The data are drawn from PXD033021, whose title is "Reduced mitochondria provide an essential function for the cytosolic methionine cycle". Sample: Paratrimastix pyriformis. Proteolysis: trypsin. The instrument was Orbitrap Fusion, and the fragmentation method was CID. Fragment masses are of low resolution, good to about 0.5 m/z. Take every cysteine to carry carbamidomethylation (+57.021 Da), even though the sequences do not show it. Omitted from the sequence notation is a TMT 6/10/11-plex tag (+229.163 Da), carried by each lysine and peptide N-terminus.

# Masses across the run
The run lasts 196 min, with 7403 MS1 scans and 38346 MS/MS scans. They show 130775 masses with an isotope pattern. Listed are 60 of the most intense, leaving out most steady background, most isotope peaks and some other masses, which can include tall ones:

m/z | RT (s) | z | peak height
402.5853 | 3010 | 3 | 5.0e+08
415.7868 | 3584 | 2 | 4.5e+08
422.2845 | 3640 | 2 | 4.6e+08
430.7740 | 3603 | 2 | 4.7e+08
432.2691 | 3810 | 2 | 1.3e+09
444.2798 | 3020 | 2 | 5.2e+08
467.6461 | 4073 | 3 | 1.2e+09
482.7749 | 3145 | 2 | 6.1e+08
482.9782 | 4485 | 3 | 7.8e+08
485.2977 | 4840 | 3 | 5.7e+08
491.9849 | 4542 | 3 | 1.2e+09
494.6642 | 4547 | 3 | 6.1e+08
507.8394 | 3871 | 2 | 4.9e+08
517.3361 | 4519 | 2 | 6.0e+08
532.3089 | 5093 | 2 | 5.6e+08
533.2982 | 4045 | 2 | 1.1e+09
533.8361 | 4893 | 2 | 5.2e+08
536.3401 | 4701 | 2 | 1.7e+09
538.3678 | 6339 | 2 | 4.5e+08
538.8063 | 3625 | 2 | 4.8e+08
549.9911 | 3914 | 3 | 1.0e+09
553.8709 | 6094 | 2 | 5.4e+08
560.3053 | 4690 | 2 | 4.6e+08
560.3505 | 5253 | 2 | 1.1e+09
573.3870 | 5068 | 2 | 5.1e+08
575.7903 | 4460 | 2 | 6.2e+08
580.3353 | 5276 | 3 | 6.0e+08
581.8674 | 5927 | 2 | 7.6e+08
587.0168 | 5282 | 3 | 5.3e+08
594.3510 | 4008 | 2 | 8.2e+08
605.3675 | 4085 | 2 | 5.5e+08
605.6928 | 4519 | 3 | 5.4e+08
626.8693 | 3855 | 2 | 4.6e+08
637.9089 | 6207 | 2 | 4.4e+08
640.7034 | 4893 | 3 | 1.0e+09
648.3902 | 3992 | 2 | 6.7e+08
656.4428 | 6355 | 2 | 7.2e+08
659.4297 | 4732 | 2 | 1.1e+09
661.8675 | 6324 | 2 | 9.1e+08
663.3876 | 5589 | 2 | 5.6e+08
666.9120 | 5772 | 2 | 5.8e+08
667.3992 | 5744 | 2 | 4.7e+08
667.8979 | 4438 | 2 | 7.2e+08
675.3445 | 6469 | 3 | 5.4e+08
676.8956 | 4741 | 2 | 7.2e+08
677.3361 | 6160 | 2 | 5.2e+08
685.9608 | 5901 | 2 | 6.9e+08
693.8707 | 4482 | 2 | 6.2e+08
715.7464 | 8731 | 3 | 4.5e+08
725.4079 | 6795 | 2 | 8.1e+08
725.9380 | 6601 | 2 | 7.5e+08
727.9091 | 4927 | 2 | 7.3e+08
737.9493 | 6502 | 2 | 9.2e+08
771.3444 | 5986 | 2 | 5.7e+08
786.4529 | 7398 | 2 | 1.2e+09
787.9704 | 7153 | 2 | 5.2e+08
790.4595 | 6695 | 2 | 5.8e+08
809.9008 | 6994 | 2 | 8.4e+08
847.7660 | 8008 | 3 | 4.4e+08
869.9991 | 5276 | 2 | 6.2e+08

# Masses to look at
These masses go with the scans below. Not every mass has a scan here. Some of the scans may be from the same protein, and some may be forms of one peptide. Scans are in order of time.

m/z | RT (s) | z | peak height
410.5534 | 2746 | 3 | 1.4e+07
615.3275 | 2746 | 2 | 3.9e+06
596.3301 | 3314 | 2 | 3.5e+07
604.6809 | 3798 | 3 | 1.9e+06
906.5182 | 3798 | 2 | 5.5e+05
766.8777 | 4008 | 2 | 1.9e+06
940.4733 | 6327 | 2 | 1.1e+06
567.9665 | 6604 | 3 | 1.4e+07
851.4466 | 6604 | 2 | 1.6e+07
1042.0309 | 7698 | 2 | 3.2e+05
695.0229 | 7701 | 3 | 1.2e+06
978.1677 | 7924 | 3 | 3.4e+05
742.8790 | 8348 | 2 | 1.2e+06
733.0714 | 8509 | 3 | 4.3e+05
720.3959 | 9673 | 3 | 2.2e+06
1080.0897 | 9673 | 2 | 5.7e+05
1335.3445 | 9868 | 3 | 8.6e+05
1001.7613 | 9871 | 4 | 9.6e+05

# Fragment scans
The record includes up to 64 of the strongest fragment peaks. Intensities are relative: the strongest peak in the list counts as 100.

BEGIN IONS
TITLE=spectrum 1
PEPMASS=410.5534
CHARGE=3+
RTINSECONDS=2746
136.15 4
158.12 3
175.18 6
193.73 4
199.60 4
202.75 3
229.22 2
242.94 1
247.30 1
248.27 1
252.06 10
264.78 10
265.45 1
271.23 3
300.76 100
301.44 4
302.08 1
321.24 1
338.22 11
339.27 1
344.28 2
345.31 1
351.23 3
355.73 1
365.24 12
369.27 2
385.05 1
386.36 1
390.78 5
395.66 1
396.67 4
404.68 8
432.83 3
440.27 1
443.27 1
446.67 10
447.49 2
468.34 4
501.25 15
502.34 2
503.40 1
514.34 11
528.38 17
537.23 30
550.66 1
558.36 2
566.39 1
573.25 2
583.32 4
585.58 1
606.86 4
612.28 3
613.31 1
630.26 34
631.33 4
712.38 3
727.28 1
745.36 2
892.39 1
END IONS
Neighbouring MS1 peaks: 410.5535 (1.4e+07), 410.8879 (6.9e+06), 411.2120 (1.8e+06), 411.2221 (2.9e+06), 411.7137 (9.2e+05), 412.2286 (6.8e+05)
Putative peptide: RVDEYYR
Match confidence: 98%
Source protein: Maspardin (PAPYR_4260, A0ABQ8UPT6)
Peak identities: 175.18 -> y1, 338.22 -> y2, 501.25 -> y3, 630.26 -> y4, 193.73 -> b1 2+, 300.76 -> b3 2+, 365.24 -> b4 2+, 446.67 -> b5 2+, 528.38 -> b6 2+, 158.12 -> y1-NH3, 612.28 -> y4-H2O, 468.34 -> b2-NH3, 583.32 -> b3-NH3, 712.38 -> b4-NH3, 404.68 -> p-H2O 3+, 136.15 -> imm Y, 502.34 -> y3 M+1, 613.31 -> y4-H2O M+1, 631.33 -> y4 M+1

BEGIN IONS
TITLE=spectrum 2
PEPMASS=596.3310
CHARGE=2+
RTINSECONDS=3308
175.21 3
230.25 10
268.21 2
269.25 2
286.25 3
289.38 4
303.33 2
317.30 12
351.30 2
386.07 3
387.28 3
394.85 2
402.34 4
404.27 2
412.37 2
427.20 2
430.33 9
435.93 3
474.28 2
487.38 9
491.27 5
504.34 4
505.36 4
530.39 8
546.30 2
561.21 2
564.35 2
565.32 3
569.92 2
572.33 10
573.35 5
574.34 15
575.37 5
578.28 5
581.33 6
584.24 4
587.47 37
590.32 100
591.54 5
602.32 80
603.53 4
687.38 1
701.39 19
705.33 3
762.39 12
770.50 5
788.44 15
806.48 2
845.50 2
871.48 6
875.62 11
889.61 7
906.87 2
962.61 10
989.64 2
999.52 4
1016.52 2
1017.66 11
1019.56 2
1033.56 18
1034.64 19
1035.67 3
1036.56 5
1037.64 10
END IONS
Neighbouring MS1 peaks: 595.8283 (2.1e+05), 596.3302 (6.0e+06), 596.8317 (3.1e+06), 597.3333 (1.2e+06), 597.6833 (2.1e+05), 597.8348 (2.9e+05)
Putative peptide: SLGDVSTQR
Match confidence: 99%
Source protein: G domain-containing protein (PAPYR_382, A0ABQ8UYD6)
Peak identities: 175.21 -> y1, 404.27 -> y3, 491.27 -> y4, 590.32 -> y5, 705.33 -> y6, 762.39 -> y7, 875.62 -> y8, 317.30 -> b1, 430.33 -> b2, 487.38 -> b3, 602.32 -> b4, 701.39 -> b5, 788.44 -> b6, 889.61 -> b7, 1017.66 -> b8, 286.25 -> y2-NH3, 387.28 -> y3-NH3, 474.28 -> y4-NH3, 572.33 -> y5-H2O, 687.38 -> y6-H2O, 412.37 -> b2-H2O, 770.50 -> b6-H2O, 871.48 -> b7-H2O, 999.52 -> b8-H2O, 289.38 -> a1, 402.34 -> a2, 574.34 -> a4, 587.47 -> p-H2O 2+

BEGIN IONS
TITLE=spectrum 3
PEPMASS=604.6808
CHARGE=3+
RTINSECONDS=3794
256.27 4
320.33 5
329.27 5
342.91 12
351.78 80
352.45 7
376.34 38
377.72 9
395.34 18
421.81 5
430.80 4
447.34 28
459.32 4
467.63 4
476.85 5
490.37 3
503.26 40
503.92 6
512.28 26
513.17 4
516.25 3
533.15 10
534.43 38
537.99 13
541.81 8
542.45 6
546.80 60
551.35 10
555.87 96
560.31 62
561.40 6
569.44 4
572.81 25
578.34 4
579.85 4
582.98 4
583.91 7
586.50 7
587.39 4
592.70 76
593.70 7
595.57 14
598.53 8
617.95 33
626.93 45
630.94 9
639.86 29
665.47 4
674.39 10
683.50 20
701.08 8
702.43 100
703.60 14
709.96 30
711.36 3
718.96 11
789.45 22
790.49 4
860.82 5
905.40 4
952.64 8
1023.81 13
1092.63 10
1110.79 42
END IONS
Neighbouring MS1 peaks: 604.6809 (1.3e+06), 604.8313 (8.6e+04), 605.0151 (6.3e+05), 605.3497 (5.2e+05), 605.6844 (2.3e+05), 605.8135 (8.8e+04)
Putative peptide: SAATPPPTASPASAK
Match confidence: 99%
Source protein: G domain-containing protein (PAPYR_382, A0ABQ8UYD6)
Peak identities: 376.34 -> y1, 447.34 -> y2, 534.43 -> y3, 702.43 -> y5, 351.78 -> y5 2+, 789.45 -> y6, 395.34 -> y6 2+, 430.80 -> y7 2+, 578.34 -> y10 2+, 626.93 -> y11 2+, 459.32 -> b3, 560.31 -> b4, 377.72 -> b6 2+, 952.64 -> b8, 476.85 -> b8 2+, 512.28 -> b9 2+, 555.87 -> b10 2+, 639.86 -> b12 2+, 683.50 -> b13 2+, 718.96 -> b14 2+, 421.81 -> y7-H2O 2+, 569.44 -> y10-H2O 2+, 542.45 -> b4-H2O, 503.26 -> b9-H2O 2+, 1092.63 -> b10-H2O, 546.80 -> b10-H2O 2+, 595.57 -> b11-H2O 2+, 630.94 -> b12-H2O 2+, 674.39 -> b13-H2O 2+, 709.96 -> b14-H2O 2+, 561.40 -> b4 M+1, 703.60 -> y5 M+1, 790.49 -> y6 M+1

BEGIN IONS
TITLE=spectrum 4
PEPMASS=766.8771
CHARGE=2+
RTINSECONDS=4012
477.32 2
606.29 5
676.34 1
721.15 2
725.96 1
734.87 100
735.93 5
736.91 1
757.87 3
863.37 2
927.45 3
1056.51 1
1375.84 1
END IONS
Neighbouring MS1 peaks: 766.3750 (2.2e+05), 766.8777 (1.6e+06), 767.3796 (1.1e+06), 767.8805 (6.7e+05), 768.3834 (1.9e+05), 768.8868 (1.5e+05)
Putative peptide: ACFGM[Oxidation]DETK
Match confidence: 90%
Source protein: Maspardin (PAPYR_4260, A0ABQ8UPT6)
Peak identities: 477.32 -> y2, 606.29 -> y3, 927.45 -> b6, 1056.51 -> b7, 757.87 -> p-H2O 2+

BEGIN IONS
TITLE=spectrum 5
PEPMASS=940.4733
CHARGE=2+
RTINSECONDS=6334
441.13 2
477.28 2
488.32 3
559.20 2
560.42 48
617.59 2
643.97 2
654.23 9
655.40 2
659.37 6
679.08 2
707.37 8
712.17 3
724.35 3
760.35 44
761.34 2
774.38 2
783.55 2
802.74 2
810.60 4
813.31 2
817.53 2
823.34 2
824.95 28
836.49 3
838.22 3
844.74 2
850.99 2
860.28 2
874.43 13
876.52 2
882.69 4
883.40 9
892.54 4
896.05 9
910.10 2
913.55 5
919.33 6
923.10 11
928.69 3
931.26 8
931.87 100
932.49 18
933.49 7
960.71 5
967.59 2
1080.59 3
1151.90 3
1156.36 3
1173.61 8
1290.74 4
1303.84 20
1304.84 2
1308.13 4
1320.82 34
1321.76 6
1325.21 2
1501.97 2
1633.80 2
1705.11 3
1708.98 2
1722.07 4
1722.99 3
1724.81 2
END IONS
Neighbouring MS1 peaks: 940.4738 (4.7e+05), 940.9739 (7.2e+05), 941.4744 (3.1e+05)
Putative peptide: TGGDFPYLARPDEVN
Match confidence: 99%
Source protein: Maspardin (PAPYR_4260, A0ABQ8UPT6)
Peak identities: 913.55 -> y8, 1173.61 -> y10, 1320.82 -> y11, 560.42 -> b4, 707.37 -> b5, 967.59 -> b7, 1080.59 -> b8, 654.23 -> b10 2+, 760.35 -> b12 2+, 824.95 -> b13 2+, 874.43 -> b14 2+, 783.55 -> y7-NH3, 1303.84 -> y11-NH3, 1290.74 -> b10-NH3, 931.87 -> p-H2O 2+, 1304.84 -> y11-NH3 M+1, 1321.76 -> y11 M+1

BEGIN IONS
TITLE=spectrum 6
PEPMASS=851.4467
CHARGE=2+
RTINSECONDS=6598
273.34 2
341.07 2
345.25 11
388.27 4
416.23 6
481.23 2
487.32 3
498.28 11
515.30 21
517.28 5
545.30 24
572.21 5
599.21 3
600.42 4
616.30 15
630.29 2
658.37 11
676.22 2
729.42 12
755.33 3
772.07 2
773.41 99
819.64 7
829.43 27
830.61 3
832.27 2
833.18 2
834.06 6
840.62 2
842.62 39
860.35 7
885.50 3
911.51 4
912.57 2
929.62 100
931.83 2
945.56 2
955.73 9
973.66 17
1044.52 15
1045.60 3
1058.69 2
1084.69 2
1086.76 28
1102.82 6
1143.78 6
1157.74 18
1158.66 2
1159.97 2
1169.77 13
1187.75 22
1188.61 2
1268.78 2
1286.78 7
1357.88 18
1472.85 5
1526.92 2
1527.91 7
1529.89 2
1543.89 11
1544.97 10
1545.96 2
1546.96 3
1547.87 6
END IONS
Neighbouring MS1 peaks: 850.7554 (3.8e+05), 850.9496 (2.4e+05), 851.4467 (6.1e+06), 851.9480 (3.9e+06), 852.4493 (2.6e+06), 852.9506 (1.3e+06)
Putative peptide: DAELDSLLTPNER
Match confidence: 99%
Source protein: G domain-containing protein (PAPYR_382, A0ABQ8UYD6)
Peak identities: 515.30 -> y4, 616.30 -> y5, 729.42 -> y6, 929.62 -> y8, 1044.52 -> y9, 1157.74 -> y10, 1286.78 -> y11, 1357.88 -> y12, 345.25 -> b1, 416.23 -> b2, 545.30 -> b3, 658.37 -> b4, 773.41 -> b5, 860.35 -> b6, 973.66 -> b7, 1086.76 -> b8, 1187.75 -> b9, 1527.91 -> b12, 498.28 -> y4-NH3, 599.21 -> y5-NH3, 911.51 -> y8-H2O, 1268.78 -> y11-H2O, 755.33 -> b5-H2O, 955.73 -> b7-H2O, 1169.77 -> b9-H2O, 388.27 -> a2, 517.28 -> a3, 945.56 -> a7, 1045.60 -> y9 M+1, 1158.66 -> y10 M+1, 1188.61 -> b9 M+1

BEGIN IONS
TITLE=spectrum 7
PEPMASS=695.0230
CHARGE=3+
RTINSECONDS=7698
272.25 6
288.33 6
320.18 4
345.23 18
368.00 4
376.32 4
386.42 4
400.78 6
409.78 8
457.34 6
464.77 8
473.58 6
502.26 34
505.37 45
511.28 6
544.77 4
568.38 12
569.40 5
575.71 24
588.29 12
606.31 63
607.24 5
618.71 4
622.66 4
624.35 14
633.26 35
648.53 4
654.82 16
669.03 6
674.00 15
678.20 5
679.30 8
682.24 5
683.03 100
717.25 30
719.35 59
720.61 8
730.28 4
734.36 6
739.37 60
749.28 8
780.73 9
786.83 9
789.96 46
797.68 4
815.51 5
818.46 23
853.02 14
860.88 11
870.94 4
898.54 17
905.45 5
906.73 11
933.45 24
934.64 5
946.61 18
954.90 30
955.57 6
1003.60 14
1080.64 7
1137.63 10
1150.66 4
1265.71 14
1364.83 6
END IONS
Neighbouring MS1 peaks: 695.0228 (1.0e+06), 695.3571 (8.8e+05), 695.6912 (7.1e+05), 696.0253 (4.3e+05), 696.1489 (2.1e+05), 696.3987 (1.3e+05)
Putative peptide: GVAMETQGFDVITCGLR
Match confidence: 99%
Source protein: G domain-containing protein (PAPYR_382, A0ABQ8UYD6)
Peak identities: 288.33 -> y2, 345.23 -> y3, 505.37 -> y4, 606.31 -> y5, 719.35 -> y6, 933.45 -> y8, 1080.64 -> y9, 1137.63 -> y10, 457.34 -> b3, 588.29 -> b4, 717.25 -> b5, 1003.60 -> b8, 502.26 -> b8 2+, 1150.66 -> b9, 575.71 -> b9 2+, 683.03 -> b11 2+, 739.37 -> b12 2+, 789.96 -> b13 2+, 898.54 -> b15 2+, 954.90 -> b16 2+, 674.00 -> b11-H2O 2+, 860.88 -> b14-H2O 2+, 409.78 -> y7 2+ or b6 2+, 624.35 -> b10-H2O 2+ or y11-H2O 2+, 633.26 -> b10 2+ or y11 2+, 818.46 -> y7 or b6, 1265.71 -> y11 or b10, 607.24 -> y5 M+1, 934.64 -> y8 M+1

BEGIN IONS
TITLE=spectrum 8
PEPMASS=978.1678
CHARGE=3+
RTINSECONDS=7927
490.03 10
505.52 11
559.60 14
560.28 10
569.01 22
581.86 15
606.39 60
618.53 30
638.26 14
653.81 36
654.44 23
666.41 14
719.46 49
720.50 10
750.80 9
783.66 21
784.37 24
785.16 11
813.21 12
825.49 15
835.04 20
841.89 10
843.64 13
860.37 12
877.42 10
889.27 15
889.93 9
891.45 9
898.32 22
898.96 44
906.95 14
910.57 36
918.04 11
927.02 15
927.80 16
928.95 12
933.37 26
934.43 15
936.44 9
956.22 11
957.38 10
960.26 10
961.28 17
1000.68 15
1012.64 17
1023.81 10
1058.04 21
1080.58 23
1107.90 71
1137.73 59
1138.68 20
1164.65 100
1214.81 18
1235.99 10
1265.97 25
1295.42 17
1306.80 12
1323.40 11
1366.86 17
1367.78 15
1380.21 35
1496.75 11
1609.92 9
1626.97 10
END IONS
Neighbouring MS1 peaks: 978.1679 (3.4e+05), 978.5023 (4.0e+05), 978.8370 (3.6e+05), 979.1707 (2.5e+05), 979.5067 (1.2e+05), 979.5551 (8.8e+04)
Relative to scan 7, this peptide measures about 849.43 Da heavier. The peaks in common include scan 7's y4, y5, y6, y8, y9 and y10. Shifted by that mass, divided by the ion's charge: that scan's b3 to 1306.80 (b11 here), b8 2+ to 927.02 (b16 2+ here), b9 2+ to 1000.68 (b17 2+ here), b11 2+ to 1107.90 (b19 2+ here), b13 2+ to 1214.81 (b21 2+ here).
Putative peptide: IGEHIQATGVAMETQGFDVITCGLR
Match confidence: 99%
Source protein: G domain-containing protein (PAPYR_382, A0ABQ8UYD6)
Peak identities: 505.52 -> y4, 606.39 -> y5, 719.46 -> y6, 933.37 -> y8, 1080.58 -> y9, 1137.73 -> y10, 1366.86 -> y12, 1626.97 -> y14, 927.80 -> y17 2+, 666.41 -> b4, 490.03 -> b7 2+, 569.01 -> b9 2+, 618.53 -> b10 2+, 1306.80 -> b11, 653.81 -> b11 2+, 784.37 -> b13 2+, 927.02 -> b16 2+, 1000.68 -> b17 2+, 1058.04 -> b18 2+, 1107.90 -> b19 2+, 1214.81 -> b21 2+, 1323.40 -> b23 2+, 825.49 -> b14-H2O 2+, 898.96 -> y16 2+ or b15 2+, 720.50 -> y6 M+1, 934.43 -> y8 M+1, 1138.68 -> y10 M+1, 1367.78 -> y12 M+1

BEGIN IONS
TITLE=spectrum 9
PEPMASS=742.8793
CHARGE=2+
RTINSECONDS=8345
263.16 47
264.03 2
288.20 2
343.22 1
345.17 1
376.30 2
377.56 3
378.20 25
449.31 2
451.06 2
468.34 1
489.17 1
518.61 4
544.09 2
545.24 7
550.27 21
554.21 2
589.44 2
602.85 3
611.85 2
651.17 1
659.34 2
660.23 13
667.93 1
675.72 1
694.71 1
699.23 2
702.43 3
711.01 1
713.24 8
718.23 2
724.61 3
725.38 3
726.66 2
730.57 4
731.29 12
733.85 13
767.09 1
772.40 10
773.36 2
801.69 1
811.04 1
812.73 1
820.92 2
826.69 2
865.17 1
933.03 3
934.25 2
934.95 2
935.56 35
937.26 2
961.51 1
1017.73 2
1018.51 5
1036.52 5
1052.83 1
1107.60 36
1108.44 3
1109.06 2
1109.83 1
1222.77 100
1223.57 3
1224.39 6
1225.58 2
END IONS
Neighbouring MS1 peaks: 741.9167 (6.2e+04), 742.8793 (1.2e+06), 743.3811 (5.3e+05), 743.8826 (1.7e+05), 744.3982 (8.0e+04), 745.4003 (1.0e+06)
Putative peptide: SVQDLYTADPF
Match confidence: 99%
Source protein: G domain-containing protein (PAPYR_382, A0ABQ8UYD6)
Peak identities: 263.16 -> y2, 378.20 -> y3, 550.27 -> y5, 713.24 -> y6, 659.34 -> b4, 772.40 -> b5, 935.56 -> b6, 1036.52 -> b7, 1107.60 -> b8, 1222.77 -> b9, 1018.51 -> b7-H2O, 733.85 -> p-H2O 2+, 773.36 -> b5 M+1, 1108.44 -> b8 M+1, 1223.57 -> b9 M+1

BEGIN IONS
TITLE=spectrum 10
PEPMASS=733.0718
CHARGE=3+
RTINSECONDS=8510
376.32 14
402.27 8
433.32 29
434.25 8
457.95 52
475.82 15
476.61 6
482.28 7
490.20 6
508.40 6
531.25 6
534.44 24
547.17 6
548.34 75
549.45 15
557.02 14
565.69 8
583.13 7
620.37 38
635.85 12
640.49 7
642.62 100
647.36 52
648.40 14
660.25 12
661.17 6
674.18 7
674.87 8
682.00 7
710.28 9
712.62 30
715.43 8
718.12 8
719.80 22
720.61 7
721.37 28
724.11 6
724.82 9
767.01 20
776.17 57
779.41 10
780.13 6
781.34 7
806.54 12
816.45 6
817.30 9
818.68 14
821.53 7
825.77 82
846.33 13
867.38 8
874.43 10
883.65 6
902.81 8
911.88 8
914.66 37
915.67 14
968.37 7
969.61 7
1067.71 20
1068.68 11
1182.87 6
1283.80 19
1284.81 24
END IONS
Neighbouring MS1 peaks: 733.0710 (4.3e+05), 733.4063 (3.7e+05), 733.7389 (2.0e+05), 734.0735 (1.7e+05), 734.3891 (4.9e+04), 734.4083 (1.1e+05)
Putative peptide: FPM[Oxidation]VTFVDTPGLVDGK
Match confidence: 99%
Source protein: G domain-containing protein (PAPYR_382, A0ABQ8UYD6)
Peak identities: 376.32 -> y1, 433.32 -> y2, 548.34 -> y3, 647.36 -> y4, 914.66 -> y7, 457.95 -> y7 2+, 508.40 -> y8 2+, 565.69 -> y9 2+, 821.53 -> b5, 968.37 -> b6, 1067.71 -> b7, 534.44 -> b7 2+, 1283.80 -> b9, 642.62 -> b9 2+, 719.80 -> b11 2+, 776.17 -> b12 2+, 825.77 -> b13 2+, 531.25 -> y3-NH3, 557.02 -> y9-H2O 2+, 780.13 -> y13-H2O 2+, 682.00 -> b10-H2O 2+, 767.01 -> b12-H2O 2+, 816.45 -> b13-H2O 2+, 434.25 -> y2 M+1, 549.45 -> y3 M+1, 648.40 -> y4 M+1, 915.67 -> y7 M+1, 1068.68 -> b7 M+1

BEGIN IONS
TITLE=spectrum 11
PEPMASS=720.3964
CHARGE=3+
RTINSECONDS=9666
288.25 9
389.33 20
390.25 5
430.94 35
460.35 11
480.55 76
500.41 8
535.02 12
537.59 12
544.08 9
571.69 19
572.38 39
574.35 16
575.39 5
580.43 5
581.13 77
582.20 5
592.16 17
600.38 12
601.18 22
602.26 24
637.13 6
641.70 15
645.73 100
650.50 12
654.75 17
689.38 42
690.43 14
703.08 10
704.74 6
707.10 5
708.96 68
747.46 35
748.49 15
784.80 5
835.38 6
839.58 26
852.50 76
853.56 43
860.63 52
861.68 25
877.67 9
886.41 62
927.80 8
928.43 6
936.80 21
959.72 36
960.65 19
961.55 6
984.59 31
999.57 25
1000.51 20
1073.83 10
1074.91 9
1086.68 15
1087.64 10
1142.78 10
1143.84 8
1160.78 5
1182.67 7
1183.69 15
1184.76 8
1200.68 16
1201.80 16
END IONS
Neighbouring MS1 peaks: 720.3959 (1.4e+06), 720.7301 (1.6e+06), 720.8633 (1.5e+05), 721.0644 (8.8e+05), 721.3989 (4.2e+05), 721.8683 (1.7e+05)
Putative peptide: LGSLFLVNSFYDNATLR
Match confidence: 99%
Source protein: Maspardin (PAPYR_4260, A0ABQ8UPT6)
Peak identities: 288.25 -> y2, 389.33 -> y3, 460.35 -> y4, 574.35 -> y5, 689.38 -> y6, 852.50 -> y7, 999.57 -> y8, 500.41 -> y8 2+, 1086.68 -> y9, 544.08 -> y9 2+, 1200.68 -> y10, 601.18 -> y10 2+, 650.50 -> y11 2+, 707.10 -> y12 2+, 600.38 -> b4, 747.46 -> b5, 860.63 -> b6, 430.94 -> b6 2+, 959.72 -> b7, 480.55 -> b7 2+, 1073.83 -> b8, 537.59 -> b8 2+, 1160.78 -> b9, 581.13 -> b9 2+, 654.75 -> b10 2+, 886.41 -> b14 2+, 936.80 -> b15 2+, 835.38 -> y7-NH3, 535.02 -> y9-H2O 2+, 1182.67 -> y10-H2O, 1142.78 -> b9-H2O, 645.73 -> b10-H2O 2+, 390.25 -> y3 M+1, 575.39 -> y5 M+1, 690.43 -> y6 M+1, 748.49 -> b5 M+1, 853.56 -> y7 M+1, 861.68 -> b6 M+1, 960.65 -> b7 M+1, 1000.51 -> y8 M+1, 1074.91 -> b8 M+1, 1087.64 -> y9 M+1, 1143.84 -> b9-H2O M+1

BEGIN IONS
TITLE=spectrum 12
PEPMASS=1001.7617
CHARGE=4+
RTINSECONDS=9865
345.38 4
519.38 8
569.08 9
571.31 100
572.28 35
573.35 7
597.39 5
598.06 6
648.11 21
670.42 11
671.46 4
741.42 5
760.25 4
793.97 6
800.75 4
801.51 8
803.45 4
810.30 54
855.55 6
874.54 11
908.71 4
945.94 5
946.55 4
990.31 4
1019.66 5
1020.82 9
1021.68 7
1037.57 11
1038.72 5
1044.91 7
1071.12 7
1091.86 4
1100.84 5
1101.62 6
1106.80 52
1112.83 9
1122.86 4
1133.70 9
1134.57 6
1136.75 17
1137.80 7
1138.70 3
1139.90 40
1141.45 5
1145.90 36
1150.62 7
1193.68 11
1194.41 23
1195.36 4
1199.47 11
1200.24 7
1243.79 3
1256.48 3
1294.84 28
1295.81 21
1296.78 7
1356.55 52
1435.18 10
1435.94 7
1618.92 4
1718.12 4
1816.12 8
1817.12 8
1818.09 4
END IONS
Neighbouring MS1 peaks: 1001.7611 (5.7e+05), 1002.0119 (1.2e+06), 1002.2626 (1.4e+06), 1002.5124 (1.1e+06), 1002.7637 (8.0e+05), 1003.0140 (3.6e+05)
Putative peptide: LNCGEAYVGTPQVPEENITILETLDYNAVPEGLR
Match confidence: 90%
Source protein: Maspardin (PAPYR_4260, A0ABQ8UPT6)
Peak identities: 345.38 -> y3, 571.31 -> y5, 670.42 -> y6, 741.42 -> y7, 855.55 -> y8, 1133.70 -> y10, 1435.18 -> y26 2+, 803.45 -> b5, 874.54 -> b6, 1037.57 -> b7, 519.38 -> b7 2+, 1136.75 -> b8, 569.08 -> b8 2+, 1294.84 -> b10, 648.11 -> b10 2+, 1618.92 -> b13, 810.30 -> b13 2+, 1019.66 -> b7-H2O, 1199.47 -> b20-H2O 2+, 1193.68 -> b9 or y21 2+, 572.28 -> y5 M+1, 671.46 -> y6 M+1, 1038.72 -> b7 M+1, 1134.57 -> y10 M+1, 1137.80 -> b8 M+1, 1295.81 -> b10 M+1

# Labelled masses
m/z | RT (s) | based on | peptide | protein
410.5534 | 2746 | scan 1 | RVDEYYR | Maspardin (A0ABQ8UPT6)
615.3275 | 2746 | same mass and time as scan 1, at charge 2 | RVDEYYR | Maspardin (A0ABQ8UPT6)
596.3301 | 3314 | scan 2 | SLGDVSTQR | G domain-containing protein (A0ABQ8UYD6)
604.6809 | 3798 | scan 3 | SAATPPPTASPASAK | G domain-containing protein (A0ABQ8UYD6)
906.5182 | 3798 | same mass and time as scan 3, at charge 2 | SAATPPPTASPASAK | G domain-containing protein (A0ABQ8UYD6)
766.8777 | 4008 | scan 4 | ACFGM[Oxidation]DETK | Maspardin (A0ABQ8UPT6)
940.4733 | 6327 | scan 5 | TGGDFPYLARPDEVN | Maspardin (A0ABQ8UPT6)
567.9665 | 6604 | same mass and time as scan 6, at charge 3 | DAELDSLLTPNER | G domain-containing protein (A0ABQ8UYD6)
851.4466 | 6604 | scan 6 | DAELDSLLTPNER | G domain-containing protein (A0ABQ8UYD6)
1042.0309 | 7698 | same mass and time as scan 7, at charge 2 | GVAMETQGFDVITCGLR | G domain-containing protein (A0ABQ8UYD6)
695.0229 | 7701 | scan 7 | GVAMETQGFDVITCGLR | G domain-containing protein (A0ABQ8UYD6)
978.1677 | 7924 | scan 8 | IGEHIQATGVAMETQGFDVITCGLR | G domain-containing protein (A0ABQ8UYD6)
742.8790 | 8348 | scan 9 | SVQDLYTADPF | G domain-containing protein (A0ABQ8UYD6)
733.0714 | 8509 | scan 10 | FPM[Oxidation]VTFVDTPGLVDGK | G domain-containing protein (A0ABQ8UYD6)
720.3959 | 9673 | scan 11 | LGSLFLVNSFYDNATLR | Maspardin (A0ABQ8UPT6)
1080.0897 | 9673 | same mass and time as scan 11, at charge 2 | LGSLFLVNSFYDNATLR | Maspardin (A0ABQ8UPT6)
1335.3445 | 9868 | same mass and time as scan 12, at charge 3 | LNCGEAYVGTPQVPEENITILETLDYNAVPEGLR | Maspardin (A0ABQ8UPT6)
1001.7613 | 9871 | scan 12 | LNCGEAYVGTPQVPEENITILETLDYNAVPEGLR | Maspardin (A0ABQ8UPT6)

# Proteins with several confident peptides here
- Scans 1, 4, 5, 11 and 12: 5 peptides of Maspardin (PAPYR_4260, A0ABQ8UPT6). These scans cover residues 31-39, 134-150, 206-239, 256-270 and 279-285 of its 386 residues.
- Scans 2, 3, 6, 7, 8, 9 and 10: 7 peptides of G domain-containing protein (PAPYR_382, A0ABQ8UYD6). These scans cover residues 37-51, 69-81, 85-95, 136-160, 201-216 and 351-359 of its 507 residues.